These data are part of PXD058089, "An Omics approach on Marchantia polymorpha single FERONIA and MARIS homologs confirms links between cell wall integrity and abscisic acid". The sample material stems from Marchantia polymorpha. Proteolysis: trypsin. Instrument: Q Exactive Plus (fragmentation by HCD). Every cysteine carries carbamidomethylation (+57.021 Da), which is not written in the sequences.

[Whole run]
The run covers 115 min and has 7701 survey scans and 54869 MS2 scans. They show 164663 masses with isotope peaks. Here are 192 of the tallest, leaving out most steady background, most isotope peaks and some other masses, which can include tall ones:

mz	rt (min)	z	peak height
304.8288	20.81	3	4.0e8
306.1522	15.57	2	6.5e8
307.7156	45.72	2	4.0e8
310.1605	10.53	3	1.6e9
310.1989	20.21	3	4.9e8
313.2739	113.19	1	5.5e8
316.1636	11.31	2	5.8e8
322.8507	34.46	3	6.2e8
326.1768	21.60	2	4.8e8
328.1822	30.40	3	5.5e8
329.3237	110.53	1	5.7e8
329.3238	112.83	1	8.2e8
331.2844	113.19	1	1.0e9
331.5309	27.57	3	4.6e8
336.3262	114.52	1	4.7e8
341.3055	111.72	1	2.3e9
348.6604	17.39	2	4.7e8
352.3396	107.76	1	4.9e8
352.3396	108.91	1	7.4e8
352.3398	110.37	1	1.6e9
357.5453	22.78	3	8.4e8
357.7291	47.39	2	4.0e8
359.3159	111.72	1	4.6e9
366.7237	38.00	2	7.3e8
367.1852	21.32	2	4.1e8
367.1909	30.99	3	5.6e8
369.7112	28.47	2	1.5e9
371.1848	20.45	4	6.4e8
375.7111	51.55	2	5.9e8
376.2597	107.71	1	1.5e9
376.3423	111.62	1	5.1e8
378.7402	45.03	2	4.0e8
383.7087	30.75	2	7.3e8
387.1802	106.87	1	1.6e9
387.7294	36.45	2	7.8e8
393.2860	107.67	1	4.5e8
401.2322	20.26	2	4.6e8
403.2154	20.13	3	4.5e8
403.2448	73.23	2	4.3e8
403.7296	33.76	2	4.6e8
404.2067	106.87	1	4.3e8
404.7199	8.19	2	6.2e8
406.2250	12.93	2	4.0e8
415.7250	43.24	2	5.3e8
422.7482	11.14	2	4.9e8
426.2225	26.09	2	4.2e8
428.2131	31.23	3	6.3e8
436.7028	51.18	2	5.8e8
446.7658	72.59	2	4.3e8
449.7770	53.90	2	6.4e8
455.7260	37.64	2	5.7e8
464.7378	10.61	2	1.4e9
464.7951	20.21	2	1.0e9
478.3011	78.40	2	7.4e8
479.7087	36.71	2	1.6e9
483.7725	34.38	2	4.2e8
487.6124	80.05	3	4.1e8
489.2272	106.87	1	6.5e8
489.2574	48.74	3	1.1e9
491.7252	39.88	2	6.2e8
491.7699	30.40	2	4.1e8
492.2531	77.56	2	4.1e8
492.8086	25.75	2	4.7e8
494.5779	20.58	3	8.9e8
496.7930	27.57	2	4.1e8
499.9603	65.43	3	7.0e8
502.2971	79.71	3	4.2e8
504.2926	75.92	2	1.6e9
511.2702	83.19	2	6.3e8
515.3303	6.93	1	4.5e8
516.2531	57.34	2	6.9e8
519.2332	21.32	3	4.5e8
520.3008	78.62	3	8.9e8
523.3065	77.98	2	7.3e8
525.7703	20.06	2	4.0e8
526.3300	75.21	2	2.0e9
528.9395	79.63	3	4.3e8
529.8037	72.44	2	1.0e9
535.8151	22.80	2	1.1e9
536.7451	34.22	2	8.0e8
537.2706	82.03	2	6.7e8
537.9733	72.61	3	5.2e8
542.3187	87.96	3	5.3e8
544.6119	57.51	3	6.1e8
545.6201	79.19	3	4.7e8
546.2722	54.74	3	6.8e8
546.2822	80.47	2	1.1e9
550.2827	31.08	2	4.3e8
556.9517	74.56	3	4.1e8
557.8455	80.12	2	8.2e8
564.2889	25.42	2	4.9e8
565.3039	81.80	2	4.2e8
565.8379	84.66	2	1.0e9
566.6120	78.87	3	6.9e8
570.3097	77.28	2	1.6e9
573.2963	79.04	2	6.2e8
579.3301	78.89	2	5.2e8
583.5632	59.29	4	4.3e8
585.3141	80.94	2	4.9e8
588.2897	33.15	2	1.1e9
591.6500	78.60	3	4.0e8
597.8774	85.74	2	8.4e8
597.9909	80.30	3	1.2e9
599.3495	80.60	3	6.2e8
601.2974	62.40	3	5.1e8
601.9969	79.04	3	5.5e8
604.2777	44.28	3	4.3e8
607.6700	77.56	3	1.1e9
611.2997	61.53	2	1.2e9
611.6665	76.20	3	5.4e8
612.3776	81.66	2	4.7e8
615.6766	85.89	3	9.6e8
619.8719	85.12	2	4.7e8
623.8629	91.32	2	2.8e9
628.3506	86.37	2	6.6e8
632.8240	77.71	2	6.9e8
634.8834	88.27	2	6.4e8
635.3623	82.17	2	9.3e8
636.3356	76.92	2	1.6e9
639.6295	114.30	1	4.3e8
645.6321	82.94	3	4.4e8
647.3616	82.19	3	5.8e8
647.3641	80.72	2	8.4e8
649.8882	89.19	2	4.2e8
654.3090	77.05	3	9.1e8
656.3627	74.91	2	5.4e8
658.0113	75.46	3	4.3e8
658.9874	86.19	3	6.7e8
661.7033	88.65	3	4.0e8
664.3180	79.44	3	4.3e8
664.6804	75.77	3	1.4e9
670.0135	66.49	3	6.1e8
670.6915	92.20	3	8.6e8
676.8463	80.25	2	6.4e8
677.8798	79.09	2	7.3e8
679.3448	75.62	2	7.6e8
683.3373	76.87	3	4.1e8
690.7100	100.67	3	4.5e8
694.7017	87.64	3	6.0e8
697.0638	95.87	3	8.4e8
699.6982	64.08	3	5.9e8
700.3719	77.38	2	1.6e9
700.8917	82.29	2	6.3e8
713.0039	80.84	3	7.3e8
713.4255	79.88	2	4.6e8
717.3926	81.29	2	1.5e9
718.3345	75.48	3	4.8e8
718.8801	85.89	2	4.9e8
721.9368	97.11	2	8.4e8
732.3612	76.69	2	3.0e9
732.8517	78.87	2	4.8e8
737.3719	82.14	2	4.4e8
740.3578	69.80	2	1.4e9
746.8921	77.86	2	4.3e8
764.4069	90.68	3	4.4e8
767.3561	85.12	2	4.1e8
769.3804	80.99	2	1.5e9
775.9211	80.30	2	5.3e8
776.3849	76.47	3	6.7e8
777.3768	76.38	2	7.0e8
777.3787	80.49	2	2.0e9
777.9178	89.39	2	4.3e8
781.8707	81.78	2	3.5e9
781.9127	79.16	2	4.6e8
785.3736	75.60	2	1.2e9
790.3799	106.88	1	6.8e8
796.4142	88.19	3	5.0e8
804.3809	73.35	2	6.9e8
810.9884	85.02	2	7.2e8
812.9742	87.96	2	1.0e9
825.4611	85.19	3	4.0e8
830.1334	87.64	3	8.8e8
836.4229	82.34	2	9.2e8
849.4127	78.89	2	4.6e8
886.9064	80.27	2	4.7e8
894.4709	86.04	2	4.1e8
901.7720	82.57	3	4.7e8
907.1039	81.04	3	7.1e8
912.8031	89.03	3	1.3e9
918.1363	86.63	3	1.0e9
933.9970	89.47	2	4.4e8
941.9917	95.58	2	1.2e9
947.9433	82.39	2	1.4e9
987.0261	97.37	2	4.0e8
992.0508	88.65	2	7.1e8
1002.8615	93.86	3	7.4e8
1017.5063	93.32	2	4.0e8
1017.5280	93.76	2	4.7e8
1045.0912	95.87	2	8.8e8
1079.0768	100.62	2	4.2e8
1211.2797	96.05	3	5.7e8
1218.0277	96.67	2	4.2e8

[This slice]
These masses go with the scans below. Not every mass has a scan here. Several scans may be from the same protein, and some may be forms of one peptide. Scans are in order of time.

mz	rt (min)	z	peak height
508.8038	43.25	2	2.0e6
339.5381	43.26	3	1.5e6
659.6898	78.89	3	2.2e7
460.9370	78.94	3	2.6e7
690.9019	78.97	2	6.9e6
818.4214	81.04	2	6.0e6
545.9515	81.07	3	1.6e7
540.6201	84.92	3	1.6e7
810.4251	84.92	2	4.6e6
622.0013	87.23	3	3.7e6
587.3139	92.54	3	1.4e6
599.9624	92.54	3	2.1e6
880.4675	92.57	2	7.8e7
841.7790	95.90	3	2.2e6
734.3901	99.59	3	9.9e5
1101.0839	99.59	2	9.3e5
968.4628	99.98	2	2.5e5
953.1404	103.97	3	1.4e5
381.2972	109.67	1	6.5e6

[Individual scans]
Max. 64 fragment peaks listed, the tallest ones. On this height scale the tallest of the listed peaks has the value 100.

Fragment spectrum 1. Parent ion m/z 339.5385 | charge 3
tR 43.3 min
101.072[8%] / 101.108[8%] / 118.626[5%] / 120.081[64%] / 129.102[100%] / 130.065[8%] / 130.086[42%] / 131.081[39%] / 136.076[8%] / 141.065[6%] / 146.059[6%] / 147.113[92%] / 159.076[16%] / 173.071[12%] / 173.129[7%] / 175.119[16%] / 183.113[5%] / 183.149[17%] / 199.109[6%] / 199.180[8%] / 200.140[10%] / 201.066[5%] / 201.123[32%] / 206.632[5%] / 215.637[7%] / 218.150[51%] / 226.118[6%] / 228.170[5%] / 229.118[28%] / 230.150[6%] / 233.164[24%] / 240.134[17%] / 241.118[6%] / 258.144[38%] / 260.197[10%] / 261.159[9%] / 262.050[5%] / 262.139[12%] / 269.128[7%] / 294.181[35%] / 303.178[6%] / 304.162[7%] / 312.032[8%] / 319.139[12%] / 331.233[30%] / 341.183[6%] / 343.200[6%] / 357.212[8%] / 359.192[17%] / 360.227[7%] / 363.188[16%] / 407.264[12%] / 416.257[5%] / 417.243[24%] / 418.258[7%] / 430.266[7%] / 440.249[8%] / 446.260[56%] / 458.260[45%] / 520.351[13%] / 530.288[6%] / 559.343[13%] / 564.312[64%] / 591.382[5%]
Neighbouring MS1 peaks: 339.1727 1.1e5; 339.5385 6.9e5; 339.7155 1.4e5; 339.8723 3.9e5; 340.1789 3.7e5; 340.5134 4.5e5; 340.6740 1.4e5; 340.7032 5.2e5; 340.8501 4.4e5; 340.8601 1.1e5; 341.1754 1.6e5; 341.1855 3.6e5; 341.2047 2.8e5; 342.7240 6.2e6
Suggested sequence: KETVLDLAK
Reliability: 0.99
Close rivals: none in contention
Annotation: 147.113 y1; 218.150 y2; 331.233 y3; 446.260 y4; 559.343 y5; 258.144 b2; 359.192 b3; 458.260 b4; 129.102 y1-H2O; 130.086 y1-NH3; 200.140 y2-H2O; 201.123 y2-NH3; 240.134 b2-H2O; 241.118 b2-NH3; 341.183 b3-H2O; 440.249 b4-H2O; 101.108 a1; 230.150 a2; 430.266 a4

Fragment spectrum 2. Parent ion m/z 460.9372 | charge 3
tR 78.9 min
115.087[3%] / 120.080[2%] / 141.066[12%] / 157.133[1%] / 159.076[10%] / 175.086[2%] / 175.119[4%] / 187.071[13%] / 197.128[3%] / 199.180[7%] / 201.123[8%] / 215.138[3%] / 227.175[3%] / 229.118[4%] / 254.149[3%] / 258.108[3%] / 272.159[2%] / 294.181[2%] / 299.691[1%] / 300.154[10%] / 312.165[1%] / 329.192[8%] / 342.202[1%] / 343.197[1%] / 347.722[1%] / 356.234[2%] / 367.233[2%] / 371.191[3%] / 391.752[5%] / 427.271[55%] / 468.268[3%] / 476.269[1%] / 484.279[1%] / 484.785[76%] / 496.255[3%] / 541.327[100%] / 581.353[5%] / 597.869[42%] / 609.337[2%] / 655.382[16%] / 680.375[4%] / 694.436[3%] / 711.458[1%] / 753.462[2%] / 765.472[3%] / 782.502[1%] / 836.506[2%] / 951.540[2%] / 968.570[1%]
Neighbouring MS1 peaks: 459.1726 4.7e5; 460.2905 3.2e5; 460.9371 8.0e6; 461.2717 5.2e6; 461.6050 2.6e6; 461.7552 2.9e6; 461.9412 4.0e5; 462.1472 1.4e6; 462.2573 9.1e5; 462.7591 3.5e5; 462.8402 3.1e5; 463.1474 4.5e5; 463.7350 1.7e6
Suggested sequence: ADILDAALLRPGR
Reliability: 0.99
Close rivals: none in contention
Annotation: 175.119 y1; 329.192 y3; 299.691 y5++; 711.458 y6; 356.234 y6++; 782.502 y7; 391.752 y7++; 427.271 y8++; 968.570 y9; 484.785 y9++; 541.327 y10++; 597.869 y11++; 655.382 y12++; 187.071 b2; 300.154 b3; 312.165 y3-NH3; 468.268 y4-NH3; 581.353 y5-NH3; 694.436 y6-NH3; 347.722 y6-NH3++; 765.472 y7-NH3; 836.506 y8-NH3; 951.540 y9-NH3; 476.269 y9-NH3++; 159.076 a2; 272.159 a3; 199.180 IL-CO internal; 201.123 DI-CO internal; 227.175 IL internal; 229.118 DI internal; 258.108 DAA internal; 342.202 DIL internal; 371.191 LDAA internal

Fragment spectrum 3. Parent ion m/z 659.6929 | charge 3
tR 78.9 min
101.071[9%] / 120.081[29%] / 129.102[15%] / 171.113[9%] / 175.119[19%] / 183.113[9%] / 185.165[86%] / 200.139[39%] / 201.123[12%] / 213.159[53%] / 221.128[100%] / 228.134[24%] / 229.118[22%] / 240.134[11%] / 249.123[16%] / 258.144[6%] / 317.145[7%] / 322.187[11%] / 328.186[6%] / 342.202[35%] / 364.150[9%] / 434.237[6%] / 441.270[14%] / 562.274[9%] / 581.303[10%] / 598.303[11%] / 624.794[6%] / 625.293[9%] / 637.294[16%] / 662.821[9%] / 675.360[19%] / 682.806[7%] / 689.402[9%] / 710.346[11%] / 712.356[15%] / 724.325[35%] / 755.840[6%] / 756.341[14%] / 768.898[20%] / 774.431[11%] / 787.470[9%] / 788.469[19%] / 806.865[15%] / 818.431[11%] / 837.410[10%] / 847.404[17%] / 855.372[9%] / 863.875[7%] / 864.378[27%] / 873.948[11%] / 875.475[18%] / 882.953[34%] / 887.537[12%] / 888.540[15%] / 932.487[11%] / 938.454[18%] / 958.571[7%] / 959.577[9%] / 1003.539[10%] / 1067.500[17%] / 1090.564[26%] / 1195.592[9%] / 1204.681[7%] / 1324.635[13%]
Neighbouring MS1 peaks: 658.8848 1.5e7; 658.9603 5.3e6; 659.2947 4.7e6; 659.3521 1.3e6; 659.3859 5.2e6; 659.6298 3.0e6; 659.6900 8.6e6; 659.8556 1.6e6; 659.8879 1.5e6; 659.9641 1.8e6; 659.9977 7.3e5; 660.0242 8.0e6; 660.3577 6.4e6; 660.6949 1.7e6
Suggested sequence: IVEVLVEKETLSGEEFR
Reliability: 0.99
Close rivals: none in contention
Annotation: 175.119 y1; 322.187 y2; 637.294 y5; 724.325 y6; 837.410 y7; 938.454 y8; 1067.500 y9; 1195.592 y10; 598.303 y10++; 1324.635 y11; 662.821 y11++; 712.356 y12++; 768.898 y13++; 818.431 y14++; 882.953 y15++; 932.487 y16++; 213.159 b2; 342.202 b3; 441.270 b4; 873.948 y15-H2O++; 185.165 a2; 183.113 LS-H2O internal; 201.123 LS internal; 229.118 VE internal; 240.134 EK-H2O internal; 258.144 EK internal; 328.186 VEV internal; 120.081 imm F

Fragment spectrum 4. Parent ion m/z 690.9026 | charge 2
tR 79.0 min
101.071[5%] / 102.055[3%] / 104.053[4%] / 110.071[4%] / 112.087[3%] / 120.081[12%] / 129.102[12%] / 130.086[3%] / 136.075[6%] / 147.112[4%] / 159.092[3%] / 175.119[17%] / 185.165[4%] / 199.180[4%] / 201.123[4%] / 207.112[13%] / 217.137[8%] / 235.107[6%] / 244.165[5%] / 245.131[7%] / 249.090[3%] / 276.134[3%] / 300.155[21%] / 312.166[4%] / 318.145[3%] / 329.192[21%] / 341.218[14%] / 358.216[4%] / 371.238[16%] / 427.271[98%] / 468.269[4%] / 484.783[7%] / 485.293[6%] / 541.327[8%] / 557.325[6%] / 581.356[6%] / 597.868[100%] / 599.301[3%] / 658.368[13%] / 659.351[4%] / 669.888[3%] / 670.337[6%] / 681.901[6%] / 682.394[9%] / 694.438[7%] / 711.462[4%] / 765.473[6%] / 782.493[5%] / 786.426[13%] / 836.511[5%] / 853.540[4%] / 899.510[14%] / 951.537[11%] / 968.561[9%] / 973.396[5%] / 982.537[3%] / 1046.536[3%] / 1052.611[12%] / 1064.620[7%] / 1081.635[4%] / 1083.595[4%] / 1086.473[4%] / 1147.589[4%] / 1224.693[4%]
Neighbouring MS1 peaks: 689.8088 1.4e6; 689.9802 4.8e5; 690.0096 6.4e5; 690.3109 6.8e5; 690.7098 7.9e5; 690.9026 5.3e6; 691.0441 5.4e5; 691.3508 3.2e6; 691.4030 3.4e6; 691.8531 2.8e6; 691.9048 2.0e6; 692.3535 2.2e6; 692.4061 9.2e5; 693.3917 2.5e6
The same neutral mass as scan 2, at another charge and at about the same time. Recurring here: that scan's y3, y6, y7, y8++, y9, y9++, y10++ and y11++.
Suggested sequence: ADILDAALLRPGR
Reliability: 0.99
Close rivals: none in contention
Annotation: 175.119 y1; 329.192 y3; 485.293 y4; 711.462 y6; 782.493 y7; 853.540 y8; 427.271 y8++; 968.561 y9; 484.783 y9++; 541.327 y10++; 597.868 y11++; 300.155 b3; 599.301 b6; 670.337 b7; 1052.611 b10; 312.166 y3-NH3; 468.269 y4-NH3; 581.356 y5-NH3; 694.438 y6-NH3; 765.473 y7-NH3; 836.511 y8-NH3; 951.537 y9-NH3; 1064.620 y10-NH3; 681.901 precursor-H2O++; 112.087 imm R-NH3
Likely interfering peptide: SFTM[Oxidation]LQTWPVR, charge 2, m/z 691.35; its peaks: 235.107 b2; 371.238 y3; 658.368 y5; 786.426 y6; 899.510 y7; 1046.536 y8; 1147.589 y9

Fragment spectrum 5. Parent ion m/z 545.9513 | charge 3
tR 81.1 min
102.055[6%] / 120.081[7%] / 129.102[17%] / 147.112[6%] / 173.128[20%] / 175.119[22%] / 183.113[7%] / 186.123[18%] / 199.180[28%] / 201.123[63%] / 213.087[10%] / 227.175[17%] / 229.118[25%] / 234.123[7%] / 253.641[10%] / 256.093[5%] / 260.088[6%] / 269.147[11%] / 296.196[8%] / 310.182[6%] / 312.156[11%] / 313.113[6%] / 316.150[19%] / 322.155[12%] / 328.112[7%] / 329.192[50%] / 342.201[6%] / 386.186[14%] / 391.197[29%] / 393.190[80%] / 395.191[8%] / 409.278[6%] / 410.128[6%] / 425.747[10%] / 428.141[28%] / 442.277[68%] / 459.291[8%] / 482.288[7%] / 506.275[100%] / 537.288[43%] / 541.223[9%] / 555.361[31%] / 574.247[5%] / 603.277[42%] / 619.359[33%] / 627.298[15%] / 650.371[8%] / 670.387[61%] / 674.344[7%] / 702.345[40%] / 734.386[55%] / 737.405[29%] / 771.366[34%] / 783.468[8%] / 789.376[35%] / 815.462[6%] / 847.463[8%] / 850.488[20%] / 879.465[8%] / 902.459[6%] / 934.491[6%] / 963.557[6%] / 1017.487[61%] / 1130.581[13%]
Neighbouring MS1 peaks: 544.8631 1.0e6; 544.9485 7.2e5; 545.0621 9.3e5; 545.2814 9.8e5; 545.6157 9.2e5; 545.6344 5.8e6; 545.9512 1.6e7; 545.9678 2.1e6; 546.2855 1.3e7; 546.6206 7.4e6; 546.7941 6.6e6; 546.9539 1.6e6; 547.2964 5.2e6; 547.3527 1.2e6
Suggested sequence: KFDPDVSLDIIAM[Oxidation]R
Reliability: 0.99
Close rivals: none in contention
Annotation: 175.119 y1; 322.155 y2; 393.190 y3; 506.275 y4; 253.641 y4++; 619.359 y5; 310.182 y5++; 734.386 y6; 847.463 y7; 391.197 b3; 603.277 b5; 702.345 b6; 789.376 b7; 395.191 b7++; 902.459 b8; 1017.487 b9; 1130.581 b10; 329.192 y3-CH4SO; 442.277 y4-CH4SO; 555.361 y5-CH4SO; 670.387 y6-CH4SO; 783.468 y7-CH4SO; 771.366 b7-H2O; 386.186 b7-H2O++; 173.128 SL-CO internal; 183.113 SL-H2O internal; 199.180 II-CO internal; 201.123 SL internal; 213.087 DP internal; 227.175 II internal; 229.118 LD internal; 312.156 PDV internal; 316.150 SLD internal; 328.112 DPD internal; 342.201 LDI internal; 627.298 PDVSLD internal; 120.081 imm F
Likely interfering peptide: EGSGDLLILSLPHQR, charge 3, m/z 545.63; its peaks: 537.288 y4; 650.371 y5; 737.405 y6; 850.488 y7

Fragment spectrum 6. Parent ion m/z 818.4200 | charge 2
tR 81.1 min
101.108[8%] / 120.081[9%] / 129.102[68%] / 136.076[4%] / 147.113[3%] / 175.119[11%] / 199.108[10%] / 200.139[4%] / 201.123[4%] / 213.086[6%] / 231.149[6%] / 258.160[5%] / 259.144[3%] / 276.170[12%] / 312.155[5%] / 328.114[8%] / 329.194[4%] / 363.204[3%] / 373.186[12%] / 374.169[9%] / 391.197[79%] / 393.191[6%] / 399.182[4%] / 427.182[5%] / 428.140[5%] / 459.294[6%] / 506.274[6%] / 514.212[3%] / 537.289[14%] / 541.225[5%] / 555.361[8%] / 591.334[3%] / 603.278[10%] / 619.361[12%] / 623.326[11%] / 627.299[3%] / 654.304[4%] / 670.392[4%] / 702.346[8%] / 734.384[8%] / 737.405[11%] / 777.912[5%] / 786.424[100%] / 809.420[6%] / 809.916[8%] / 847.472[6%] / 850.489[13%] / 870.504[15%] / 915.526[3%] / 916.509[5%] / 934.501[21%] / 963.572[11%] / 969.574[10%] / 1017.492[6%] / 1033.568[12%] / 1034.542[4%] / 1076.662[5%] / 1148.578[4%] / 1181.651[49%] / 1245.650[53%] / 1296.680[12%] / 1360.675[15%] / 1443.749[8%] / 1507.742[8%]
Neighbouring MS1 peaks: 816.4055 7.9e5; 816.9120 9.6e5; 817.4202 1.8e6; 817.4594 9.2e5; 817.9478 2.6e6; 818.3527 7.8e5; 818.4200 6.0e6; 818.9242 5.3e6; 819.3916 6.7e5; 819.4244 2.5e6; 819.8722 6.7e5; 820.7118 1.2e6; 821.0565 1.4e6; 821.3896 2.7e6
The same neutral mass as scan 5, in a different charge state and at about the same time. Shared peaks include that scan's b6, b9, y1, y3, y4, y5, y6 and y7.
Suggested sequence: KFDPDVSLDIIAM[Oxidation]R
Reliability: 0.90
Close rivals: none in contention
Annotation: 175.119 y1; 393.191 y3; 506.274 y4; 619.361 y5; 734.384 y6; 847.472 y7; 934.501 y8; 1033.568 y9; 1245.650 y11; 623.326 y11++; 1360.675 y12; 1507.742 y13; 276.170 b2; 391.197 b3; 603.278 b5; 702.346 b6; 1017.492 b9; 329.194 y3-CH4SO; 555.361 y5-CH4SO; 870.504 y8-CH4SO; 969.574 y9-CH4SO; 1181.651 y11-CH4SO; 1443.749 y13-CH4SO; 258.160 b2-H2O; 259.144 b2-NH3; 373.186 b3-H2O; 374.169 b3-NH3; 1296.680 b12-H2O; 101.108 a1; 363.204 a3; 786.424 precursor-CH4SO++; 809.420 precursor-H2O++; 809.916 precursor-NH3++; 201.123 SL internal; 213.086 DP internal; 312.155 PDV internal; 328.114 DPD internal; 427.182 DPDV internal; 627.299 PDVSLD internal; 120.081 imm F
Likely interfering peptide: EGSGDLLILSLPHQR, charge 2, m/z 817.95; its peaks: 537.289 y4; 737.405 y6; 850.489 y7; 963.572 y8; 1076.662 y9

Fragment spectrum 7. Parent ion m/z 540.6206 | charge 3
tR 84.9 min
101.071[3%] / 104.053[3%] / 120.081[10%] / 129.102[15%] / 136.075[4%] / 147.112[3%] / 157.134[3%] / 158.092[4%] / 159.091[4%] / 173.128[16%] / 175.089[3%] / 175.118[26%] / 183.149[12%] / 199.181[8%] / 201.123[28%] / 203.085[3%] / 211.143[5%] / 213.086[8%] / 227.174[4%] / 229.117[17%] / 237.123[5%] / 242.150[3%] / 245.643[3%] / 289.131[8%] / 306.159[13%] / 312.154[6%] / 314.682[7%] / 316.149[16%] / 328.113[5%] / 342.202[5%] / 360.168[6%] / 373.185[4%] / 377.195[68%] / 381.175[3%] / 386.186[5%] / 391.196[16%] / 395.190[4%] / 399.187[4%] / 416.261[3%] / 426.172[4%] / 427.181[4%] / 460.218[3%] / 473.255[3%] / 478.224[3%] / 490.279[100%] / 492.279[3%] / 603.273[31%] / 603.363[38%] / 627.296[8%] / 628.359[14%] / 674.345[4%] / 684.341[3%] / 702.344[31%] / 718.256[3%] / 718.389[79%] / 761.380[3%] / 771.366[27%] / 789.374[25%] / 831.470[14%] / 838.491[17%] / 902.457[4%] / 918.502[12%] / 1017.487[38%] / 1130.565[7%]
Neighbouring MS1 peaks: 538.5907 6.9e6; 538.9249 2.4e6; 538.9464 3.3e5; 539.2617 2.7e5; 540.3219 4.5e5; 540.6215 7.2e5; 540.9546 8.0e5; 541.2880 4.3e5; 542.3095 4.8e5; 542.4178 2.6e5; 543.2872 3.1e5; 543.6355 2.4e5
Compared with scan 6, this peptide measures about 15.99 Da lighter. Recurring here: that scan's b3, b5, b6, b9 and y1. Moved by the same mass: that scan's y3 to 377.195, y4 to 490.279, y5 to 603.363, y6 to 718.389, y7 to 831.470.
Suggested sequence: KFDPDVSLDIIAMR
Reliability: 0.99
Close rivals: none in contention
Annotation: 175.118 y1; 306.159 y2; 377.195 y3; 490.279 y4; 245.643 y4++; 603.363 y5; 718.389 y6; 831.470 y7; 918.502 y8; 391.196 b3; 603.273 b5; 702.344 b6; 789.374 b7; 395.190 b7++; 902.457 b8; 1017.487 b9; 1130.565 b10; 158.092 y1-NH3; 289.131 y2-NH3; 360.168 y3-NH3; 473.255 y4-NH3; 373.185 b3-H2O; 771.366 b7-H2O; 386.186 b7-H2O++; 674.345 a6; 761.380 a7; 173.128 SL-CO internal; 175.089 AM-CO internal; 199.181 II-CO internal; 201.123 SL internal; 203.085 AM internal; 213.086 DP internal; 227.174 II internal; 229.117 LD internal; 312.154 PDV internal; 316.149 SLD internal; 328.113 DPD internal; 342.202 LDI internal; 399.187 PDVS internal; 427.181 DPDV internal; 627.296 PDVSLD internal; 104.053 imm M; 120.081 imm F

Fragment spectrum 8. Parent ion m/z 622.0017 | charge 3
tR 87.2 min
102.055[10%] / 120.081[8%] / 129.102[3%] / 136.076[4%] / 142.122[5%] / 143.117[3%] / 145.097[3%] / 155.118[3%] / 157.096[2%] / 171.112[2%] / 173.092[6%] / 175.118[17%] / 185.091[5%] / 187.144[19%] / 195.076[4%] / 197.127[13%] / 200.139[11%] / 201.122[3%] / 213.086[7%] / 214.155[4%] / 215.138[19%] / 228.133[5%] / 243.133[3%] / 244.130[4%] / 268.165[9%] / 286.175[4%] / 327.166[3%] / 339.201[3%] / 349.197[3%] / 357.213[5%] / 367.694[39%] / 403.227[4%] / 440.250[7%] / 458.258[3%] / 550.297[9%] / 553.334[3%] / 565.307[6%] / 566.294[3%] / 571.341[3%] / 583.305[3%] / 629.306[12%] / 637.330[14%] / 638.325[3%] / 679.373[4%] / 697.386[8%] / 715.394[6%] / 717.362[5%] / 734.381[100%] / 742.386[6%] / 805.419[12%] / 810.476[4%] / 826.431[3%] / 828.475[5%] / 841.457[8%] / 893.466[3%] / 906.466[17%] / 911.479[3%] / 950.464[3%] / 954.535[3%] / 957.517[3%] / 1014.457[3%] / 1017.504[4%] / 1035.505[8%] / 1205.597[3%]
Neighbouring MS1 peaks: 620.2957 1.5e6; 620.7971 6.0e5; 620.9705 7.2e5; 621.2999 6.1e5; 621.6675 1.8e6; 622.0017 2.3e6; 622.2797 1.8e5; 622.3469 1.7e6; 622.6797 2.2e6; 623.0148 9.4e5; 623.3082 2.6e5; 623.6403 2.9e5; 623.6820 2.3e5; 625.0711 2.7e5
Suggested sequence: ITAATLSGLETAPSFLDR via the M+1 peak
Reliability: 0.99
Close rivals: none in contention
Annotation: 175.118 y1; 403.227 y3; 550.297 y4; 637.330 y5; 734.381 y6; 367.694 y6++; 805.419 y7; 906.466 y8; 1035.505 y9; 1205.597 y11; 215.138 b2; 286.175 b3; 357.213 b4; 458.258 b5; 571.341 b6; 715.394 b8; 828.475 b9; 957.517 b10; 717.362 y6-NH3; 1017.504 y9-H2O; 566.294 y10-NH3++; 197.127 b2-H2O; 268.165 b3-H2O; 339.201 b4-H2O; 440.250 b5-H2O; 553.334 b6-H2O; 697.386 b8-H2O; 810.476 b9-H2O; 187.144 a2; 143.117 GL-CO internal; 145.097 TA-CO internal; 157.096 PS-CO internal; 171.112 GL internal; 173.092 TA internal; 185.091 PS internal; 201.122 LS internal; 243.133 LE internal; 244.130 TAA internal; 102.055 imm E; 120.081 imm F

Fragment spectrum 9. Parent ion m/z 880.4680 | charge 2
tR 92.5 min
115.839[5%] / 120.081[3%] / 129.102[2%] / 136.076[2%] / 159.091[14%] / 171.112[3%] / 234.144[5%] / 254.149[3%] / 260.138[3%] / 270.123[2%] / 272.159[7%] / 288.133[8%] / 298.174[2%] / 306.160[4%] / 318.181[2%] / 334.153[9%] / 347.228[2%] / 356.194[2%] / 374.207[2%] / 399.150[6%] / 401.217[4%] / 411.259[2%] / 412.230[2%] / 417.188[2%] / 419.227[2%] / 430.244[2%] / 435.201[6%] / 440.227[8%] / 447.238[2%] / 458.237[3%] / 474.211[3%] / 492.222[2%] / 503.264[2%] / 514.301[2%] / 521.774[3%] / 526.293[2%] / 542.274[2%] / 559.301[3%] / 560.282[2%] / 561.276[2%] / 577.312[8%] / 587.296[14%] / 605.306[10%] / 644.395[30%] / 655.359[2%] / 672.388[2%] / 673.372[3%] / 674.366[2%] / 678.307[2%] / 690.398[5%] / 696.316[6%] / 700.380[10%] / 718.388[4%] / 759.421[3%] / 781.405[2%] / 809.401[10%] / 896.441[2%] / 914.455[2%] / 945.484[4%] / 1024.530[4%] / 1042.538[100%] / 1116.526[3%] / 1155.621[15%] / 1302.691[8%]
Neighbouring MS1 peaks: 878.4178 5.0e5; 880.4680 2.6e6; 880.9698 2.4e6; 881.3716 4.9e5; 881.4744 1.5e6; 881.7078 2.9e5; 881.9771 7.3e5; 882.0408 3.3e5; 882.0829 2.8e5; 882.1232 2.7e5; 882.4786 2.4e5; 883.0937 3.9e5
Suggested sequence: GLTWFIPGEDPSLISK
Reliability: 0.99
Close rivals: none in contention
Annotation: 234.144 y2; 347.228 y3; 644.395 y6; 759.421 y7; 945.484 y9; 1042.538 y10; 521.774 y10++; 1155.621 y11; 1302.691 y12; 171.112 b2; 272.159 b3; 458.237 b4; 605.306 b5; 718.388 b6; 1116.526 b10; 129.102 y1-H2O; 1024.530 y10-H2O; 254.149 b3-H2O; 440.227 b4-H2O; 587.296 b5-H2O; 700.380 b6-H2O; 430.244 a4; 577.312 a5; 690.398 a6; 260.138 TW-CO internal; 270.123 TW-H2O internal; 288.133 TW internal; 298.174 PSL internal; 306.160 WF-CO internal; 334.153 WF internal; 399.150 PGED internal; 401.217 LTW internal; 411.259 PSLI internal; 417.188 TWF-H2O internal; 435.201 TWF internal; 447.238 WFI internal; 120.081 imm F; 159.091 imm W

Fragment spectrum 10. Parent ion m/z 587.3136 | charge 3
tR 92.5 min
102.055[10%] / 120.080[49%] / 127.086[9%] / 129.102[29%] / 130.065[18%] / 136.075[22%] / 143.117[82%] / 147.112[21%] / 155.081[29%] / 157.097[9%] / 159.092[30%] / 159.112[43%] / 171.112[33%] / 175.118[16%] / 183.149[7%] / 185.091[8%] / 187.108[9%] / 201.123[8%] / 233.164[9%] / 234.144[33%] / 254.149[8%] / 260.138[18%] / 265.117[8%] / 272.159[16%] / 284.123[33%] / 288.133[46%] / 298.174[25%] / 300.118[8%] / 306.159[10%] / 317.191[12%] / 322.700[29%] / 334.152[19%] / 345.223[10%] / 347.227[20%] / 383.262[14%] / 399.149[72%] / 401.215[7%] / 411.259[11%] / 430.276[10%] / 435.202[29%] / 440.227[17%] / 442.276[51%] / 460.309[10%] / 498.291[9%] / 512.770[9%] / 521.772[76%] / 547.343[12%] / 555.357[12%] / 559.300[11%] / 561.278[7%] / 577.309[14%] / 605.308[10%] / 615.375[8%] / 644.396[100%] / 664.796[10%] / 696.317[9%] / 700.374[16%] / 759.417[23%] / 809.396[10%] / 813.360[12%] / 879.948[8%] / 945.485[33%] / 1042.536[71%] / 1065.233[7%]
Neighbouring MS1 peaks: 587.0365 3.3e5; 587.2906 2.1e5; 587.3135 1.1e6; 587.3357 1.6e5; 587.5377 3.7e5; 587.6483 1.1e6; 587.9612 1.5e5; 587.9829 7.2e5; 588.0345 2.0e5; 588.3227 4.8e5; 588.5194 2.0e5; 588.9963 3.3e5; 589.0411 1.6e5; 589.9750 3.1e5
Same neutral mass as scan 9, in a different charge state and at about the same time. Recurring here: scan 9's b5, y2, y3, y6, y7, y9, y10 and y10++.
Suggested sequence: GLTWFIPGEDPSLISK
Reliability: 0.99
Close rivals: none in contention
Annotation: 147.112 y1; 234.144 y2; 347.227 y3; 460.309 y4; 547.343 y5; 644.396 y6; 322.700 y6++; 759.417 y7; 945.485 y9; 1042.536 y10; 521.772 y10++; 171.112 b2; 272.159 b3; 605.308 b5; 129.102 y1-H2O; 512.770 y10-H2O++; 254.149 b3-H2O; 440.227 b4-H2O; 700.374 b6-H2O; 143.117 a2; 577.309 a5; 127.086 PG-CO internal; 155.081 PG internal; 157.097 PS-CO internal; 185.091 PS internal; 201.123 SL internal; 260.138 TW-CO internal; 284.123 PGE internal; 288.133 TW internal; 298.174 PSL internal; 300.118 DPS internal; 306.159 WF-CO internal; 334.152 WF internal; 399.149 PGED internal; 401.215 LTW internal; 411.259 PSLI internal; 435.202 TWF internal; 498.291 PSLIS internal; 102.055 imm E; 120.080 imm F; 159.092 imm W

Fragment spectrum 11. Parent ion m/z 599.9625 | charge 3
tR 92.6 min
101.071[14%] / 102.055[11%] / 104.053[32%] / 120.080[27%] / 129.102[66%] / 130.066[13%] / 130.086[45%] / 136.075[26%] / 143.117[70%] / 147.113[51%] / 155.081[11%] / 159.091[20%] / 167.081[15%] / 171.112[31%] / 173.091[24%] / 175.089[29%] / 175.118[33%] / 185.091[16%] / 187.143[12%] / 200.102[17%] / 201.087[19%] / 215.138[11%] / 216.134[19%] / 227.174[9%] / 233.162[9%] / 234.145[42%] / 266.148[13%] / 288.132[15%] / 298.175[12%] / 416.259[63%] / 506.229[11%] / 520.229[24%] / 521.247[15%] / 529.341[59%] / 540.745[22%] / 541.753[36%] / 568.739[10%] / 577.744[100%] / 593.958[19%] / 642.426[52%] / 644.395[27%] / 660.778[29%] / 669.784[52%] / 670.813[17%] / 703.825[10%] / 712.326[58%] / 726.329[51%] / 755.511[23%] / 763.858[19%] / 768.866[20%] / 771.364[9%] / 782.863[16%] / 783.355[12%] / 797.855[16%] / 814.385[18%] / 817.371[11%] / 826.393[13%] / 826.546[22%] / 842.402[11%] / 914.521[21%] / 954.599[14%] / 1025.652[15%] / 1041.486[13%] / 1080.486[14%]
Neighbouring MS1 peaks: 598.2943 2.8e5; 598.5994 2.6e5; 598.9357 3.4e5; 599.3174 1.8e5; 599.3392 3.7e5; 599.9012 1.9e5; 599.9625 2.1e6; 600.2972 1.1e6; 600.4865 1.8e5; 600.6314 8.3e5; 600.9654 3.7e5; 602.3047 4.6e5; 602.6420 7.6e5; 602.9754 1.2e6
Suggested sequence: GLTWFIPGEDPSLISK, carrying a calcium ion in place of two protons (+37.947 Da) at an undetermined site
Reliability: 0.40
Close rivals: none in contention
Annotation: 147.113 y1; 234.145 y2; 644.395 y6; 1080.486 y10; 540.745 y10++; 670.813 y12++; 763.858 y13++; 814.385 y14++; 171.112 b2; 129.102 y1-H2O; 130.086 y1-NH3; 216.134 y2-H2O; 143.117 a2; 593.958 precursor-H2O+++; 298.175 PSL internal; 120.080 imm F; 159.091 imm W

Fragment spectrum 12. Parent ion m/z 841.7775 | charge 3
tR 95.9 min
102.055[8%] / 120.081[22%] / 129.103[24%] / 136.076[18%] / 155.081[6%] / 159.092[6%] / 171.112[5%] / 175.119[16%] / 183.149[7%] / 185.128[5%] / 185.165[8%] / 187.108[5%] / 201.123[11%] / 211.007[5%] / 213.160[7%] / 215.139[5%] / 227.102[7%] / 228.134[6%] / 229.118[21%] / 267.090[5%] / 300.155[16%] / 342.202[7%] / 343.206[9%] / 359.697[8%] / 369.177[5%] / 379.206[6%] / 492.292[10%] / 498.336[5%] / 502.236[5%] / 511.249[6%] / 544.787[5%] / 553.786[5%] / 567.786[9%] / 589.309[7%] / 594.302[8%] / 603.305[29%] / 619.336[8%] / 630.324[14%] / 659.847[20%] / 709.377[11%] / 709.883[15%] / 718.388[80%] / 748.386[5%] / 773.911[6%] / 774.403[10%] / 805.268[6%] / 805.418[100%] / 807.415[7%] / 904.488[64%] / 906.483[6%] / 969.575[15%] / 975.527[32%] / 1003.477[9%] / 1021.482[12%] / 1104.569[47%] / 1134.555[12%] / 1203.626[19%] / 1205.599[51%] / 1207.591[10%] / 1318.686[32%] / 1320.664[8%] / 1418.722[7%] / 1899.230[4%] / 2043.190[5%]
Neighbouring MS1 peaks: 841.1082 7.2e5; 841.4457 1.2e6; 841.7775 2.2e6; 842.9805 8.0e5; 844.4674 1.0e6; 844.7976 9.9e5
Suggested sequence: KVDLYEN[Deamidated]GTIAIVEAVSPELGFR via the M+2 peak
Reliability: 0.90
Close rivals: none in contention
Annotation: 175.119 y1; 379.206 y3; 492.292 y4; 718.388 y6; 359.697 y6++; 805.418 y7; 904.488 y8; 975.527 y9; 1104.569 y10; 1203.626 y11; 619.336 b5; 748.386 b6; 1021.482 b9; 511.249 b9++; 1134.555 b10; 567.786 b10++; 1205.599 b11; 603.305 b11++; 1318.686 b12; 659.847 b12++; 709.377 b13++; 773.911 b14++; 1003.477 b9-H2O; 502.236 b9-H2O++; 594.302 b11-H2O++; 171.112 AV internal; 185.128 IA internal; 185.165 IV-CO internal; 187.108 VS internal; 201.123 DL-CO internal; 213.160 IV internal; 215.139 TI internal; 227.102 PE internal; 229.118 DL internal; 300.155 VEA internal; 342.202 IVE internal; 102.055 imm E; 120.081 imm F; 136.076 imm Y; 709.883 b13++ isotope

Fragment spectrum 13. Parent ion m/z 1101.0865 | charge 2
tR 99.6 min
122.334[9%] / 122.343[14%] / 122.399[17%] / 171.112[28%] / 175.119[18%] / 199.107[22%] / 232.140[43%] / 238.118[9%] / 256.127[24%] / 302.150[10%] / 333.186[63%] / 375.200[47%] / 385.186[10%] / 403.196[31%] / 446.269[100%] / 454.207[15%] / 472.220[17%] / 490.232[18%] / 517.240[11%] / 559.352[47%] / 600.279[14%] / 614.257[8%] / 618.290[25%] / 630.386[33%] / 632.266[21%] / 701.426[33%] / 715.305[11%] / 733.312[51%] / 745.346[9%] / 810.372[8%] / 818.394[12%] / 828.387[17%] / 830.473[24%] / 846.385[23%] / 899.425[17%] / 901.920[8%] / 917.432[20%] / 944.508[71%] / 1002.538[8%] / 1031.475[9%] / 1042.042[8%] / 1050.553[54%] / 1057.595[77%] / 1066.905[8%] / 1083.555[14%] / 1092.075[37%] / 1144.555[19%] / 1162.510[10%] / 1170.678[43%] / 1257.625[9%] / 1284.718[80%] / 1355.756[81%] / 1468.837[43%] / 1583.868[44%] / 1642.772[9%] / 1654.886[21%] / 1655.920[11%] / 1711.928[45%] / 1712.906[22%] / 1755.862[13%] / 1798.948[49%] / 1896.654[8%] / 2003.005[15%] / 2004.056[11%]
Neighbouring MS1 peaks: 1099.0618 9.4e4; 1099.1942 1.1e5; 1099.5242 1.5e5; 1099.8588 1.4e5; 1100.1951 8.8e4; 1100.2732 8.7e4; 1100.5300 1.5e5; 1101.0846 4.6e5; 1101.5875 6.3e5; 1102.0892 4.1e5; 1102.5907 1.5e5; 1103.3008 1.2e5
Suggested sequence: TPGFSGADLANLLNEAAILTGR
Reliability: 0.99
Close rivals: none in contention
Annotation: 175.119 y1; 232.140 y2; 333.186 y3; 446.269 y4; 559.352 y5; 630.386 y6; 701.426 y7; 830.473 y8; 944.508 y9; 1057.595 y10; 1170.678 y11; 1284.718 y12; 1355.756 y13; 1468.837 y14; 1583.868 y15; 1654.886 y16; 1711.928 y17; 1798.948 y18; 1050.553 y21++; 199.107 b2; 256.127 b3; 403.196 b4; 490.232 b5; 618.290 b7; 733.312 b8; 846.385 b9; 917.432 b10; 1031.475 b11; 1144.555 b12; 1257.625 b13; 1755.862 b18; 1042.042 y21-NH3++; 238.118 b3-H2O; 385.186 b4-H2O; 472.220 b5-H2O; 600.279 b7-H2O; 715.305 b8-H2O; 828.387 b9-H2O; 899.425 b10-H2O; 171.112 a2; 375.200 a4; 818.394 a9; 1092.075 precursor-H2O++; 302.150 PGF internal; 517.240 PGFSGA internal

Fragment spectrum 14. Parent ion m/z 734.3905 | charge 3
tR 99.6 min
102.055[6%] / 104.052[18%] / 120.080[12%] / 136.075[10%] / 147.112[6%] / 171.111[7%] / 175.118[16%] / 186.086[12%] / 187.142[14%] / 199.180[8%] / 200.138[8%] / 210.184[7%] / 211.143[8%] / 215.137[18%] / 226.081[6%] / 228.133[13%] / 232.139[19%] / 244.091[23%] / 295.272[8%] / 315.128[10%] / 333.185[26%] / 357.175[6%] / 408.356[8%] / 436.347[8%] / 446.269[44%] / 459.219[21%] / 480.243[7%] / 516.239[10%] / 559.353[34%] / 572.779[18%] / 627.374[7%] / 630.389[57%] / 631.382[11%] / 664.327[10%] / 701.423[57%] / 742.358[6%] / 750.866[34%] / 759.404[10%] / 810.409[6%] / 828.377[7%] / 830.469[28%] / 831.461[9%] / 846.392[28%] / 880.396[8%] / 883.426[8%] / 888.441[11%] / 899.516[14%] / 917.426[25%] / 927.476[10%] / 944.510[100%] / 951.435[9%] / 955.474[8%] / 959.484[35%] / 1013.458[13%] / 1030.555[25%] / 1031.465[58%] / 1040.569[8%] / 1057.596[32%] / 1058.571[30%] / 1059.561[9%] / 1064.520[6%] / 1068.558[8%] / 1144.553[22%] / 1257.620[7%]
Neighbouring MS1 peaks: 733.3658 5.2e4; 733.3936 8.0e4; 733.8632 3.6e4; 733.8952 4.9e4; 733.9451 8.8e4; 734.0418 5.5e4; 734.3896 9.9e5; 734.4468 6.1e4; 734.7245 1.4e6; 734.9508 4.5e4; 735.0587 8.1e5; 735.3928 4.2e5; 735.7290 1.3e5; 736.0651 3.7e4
Same neutral mass as scan 13, in a different charge state and at about the same time. Recurring here: scan 13's y3, y4, y5, y6, y7, y8, y9 and y10.
Suggested sequence: TPGFSGADLANLLNEAAILTGR
Reliability: 0.99
Close rivals: none in contention
Annotation: 175.118 y1; 232.139 y2; 333.185 y3; 446.269 y4; 559.353 y5; 630.389 y6; 701.423 y7; 830.469 y8; 944.510 y9; 1057.596 y10; 846.392 b9; 917.426 b10; 1031.465 b11; 1144.553 b12; 927.476 y9-NH3; 1040.569 y10-NH3; 828.377 b9-H2O; 1013.458 b11-H2O; 171.111 a2; 228.133 a3; 186.086 AN internal; 187.142 LT-CO internal; 215.137 LT internal; 226.081 NE-H2O internal; 244.091 NE internal; 315.128 NEA internal; 357.175 LNE internal; 102.055 imm E; 120.080 imm F

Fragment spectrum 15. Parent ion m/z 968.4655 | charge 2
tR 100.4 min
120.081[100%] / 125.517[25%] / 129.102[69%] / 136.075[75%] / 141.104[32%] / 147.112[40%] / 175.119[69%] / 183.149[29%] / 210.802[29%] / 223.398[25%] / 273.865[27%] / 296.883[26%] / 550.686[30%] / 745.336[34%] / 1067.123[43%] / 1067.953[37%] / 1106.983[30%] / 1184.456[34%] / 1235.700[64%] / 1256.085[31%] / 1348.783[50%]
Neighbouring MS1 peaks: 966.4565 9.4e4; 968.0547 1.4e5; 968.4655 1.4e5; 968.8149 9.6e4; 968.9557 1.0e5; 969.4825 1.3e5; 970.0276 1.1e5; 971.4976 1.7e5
Suggested sequence: none found

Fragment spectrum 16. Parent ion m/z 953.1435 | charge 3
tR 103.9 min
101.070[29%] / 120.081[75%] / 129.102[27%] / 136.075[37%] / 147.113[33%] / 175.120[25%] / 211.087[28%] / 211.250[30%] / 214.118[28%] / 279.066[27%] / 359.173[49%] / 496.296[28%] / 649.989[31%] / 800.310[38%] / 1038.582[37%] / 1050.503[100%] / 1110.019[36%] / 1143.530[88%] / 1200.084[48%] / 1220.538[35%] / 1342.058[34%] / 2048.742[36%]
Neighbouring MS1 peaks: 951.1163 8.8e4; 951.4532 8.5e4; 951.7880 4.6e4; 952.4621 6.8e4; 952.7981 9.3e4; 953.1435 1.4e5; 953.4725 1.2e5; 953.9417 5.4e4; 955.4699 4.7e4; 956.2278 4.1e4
Suggested sequence: unidentified

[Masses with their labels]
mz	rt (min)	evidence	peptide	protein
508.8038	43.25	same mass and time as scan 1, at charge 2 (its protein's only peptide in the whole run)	KETVLDLAK	Sm domain-containing protein (A0A176VHR5) (rests on one peptide)
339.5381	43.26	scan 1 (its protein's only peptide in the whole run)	KETVLDLAK	Sm domain-containing protein (A0A176VHR5) (rests on one peptide)
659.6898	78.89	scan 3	IVEVLVEKETLSGEEFR	AAA+ ATPase domain-containing protein (A0A176W9Q2)
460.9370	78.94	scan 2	ADILDAALLRPGR	AAA+ ATPase domain-containing protein (A0A176W9Q2)
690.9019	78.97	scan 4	ADILDAALLRPGR	AAA+ ATPase domain-containing protein (A0A176W9Q2)
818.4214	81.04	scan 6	KFDPDVSLDIIAM[Oxidation]R	AAA+ ATPase domain-containing protein (A0A176W9Q2)
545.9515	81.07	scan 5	KFDPDVSLDIIAM[Oxidation]R	AAA+ ATPase domain-containing protein (A0A176W9Q2)
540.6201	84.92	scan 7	KFDPDVSLDIIAMR	AAA+ ATPase domain-containing protein (A0A176W9Q2)
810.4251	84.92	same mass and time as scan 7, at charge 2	KFDPDVSLDIIAMR	AAA+ ATPase domain-containing protein (A0A176W9Q2)
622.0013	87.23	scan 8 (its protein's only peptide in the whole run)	ITAATLSGLETAPSFLDR via the M+1 peak	Nicalin (A0A176VKH5) (rests on one peptide)
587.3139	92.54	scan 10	GLTWFIPGEDPSLISK	AAA+ ATPase domain-containing protein (A0A176W9Q2)
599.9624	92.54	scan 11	GLTWFIPGEDPSLISK with a calcium ion in place of two protons (+37.947 Da) (unlocalised) (only a guess)	AAA+ ATPase domain-containing protein (A0A176W9Q2), if the peptide is right
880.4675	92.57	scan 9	GLTWFIPGEDPSLISK	AAA+ ATPase domain-containing protein (A0A176W9Q2)
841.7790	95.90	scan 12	KVDLYEN[Deamidated]GTIAIVEAVSPELGFR via the M+2 peak	AAA+ ATPase domain-containing protein (A0A176W9Q2)
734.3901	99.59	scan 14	TPGFSGADLANLLNEAAILTGR	AAA+ ATPase domain-containing protein (A0A176W9Q2)
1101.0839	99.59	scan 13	TPGFSGADLANLLNEAAILTGR	AAA+ ATPase domain-containing protein (A0A176W9Q2)
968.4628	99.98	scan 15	not assigned	-
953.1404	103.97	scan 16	not assigned	-
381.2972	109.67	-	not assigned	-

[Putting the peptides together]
- Scans 2, 3, 4, 5, 6, 7, 9, 10, 12, 13 and 14: 6 peptides of AAA+ ATPase domain-containing protein (AXG93_2090s1200, A0A176W9Q2). These scans cover residues 119-141, 386-398, 425-460, 529-544 and 659-675 of its 698 residues. Scan 11 may belong here too.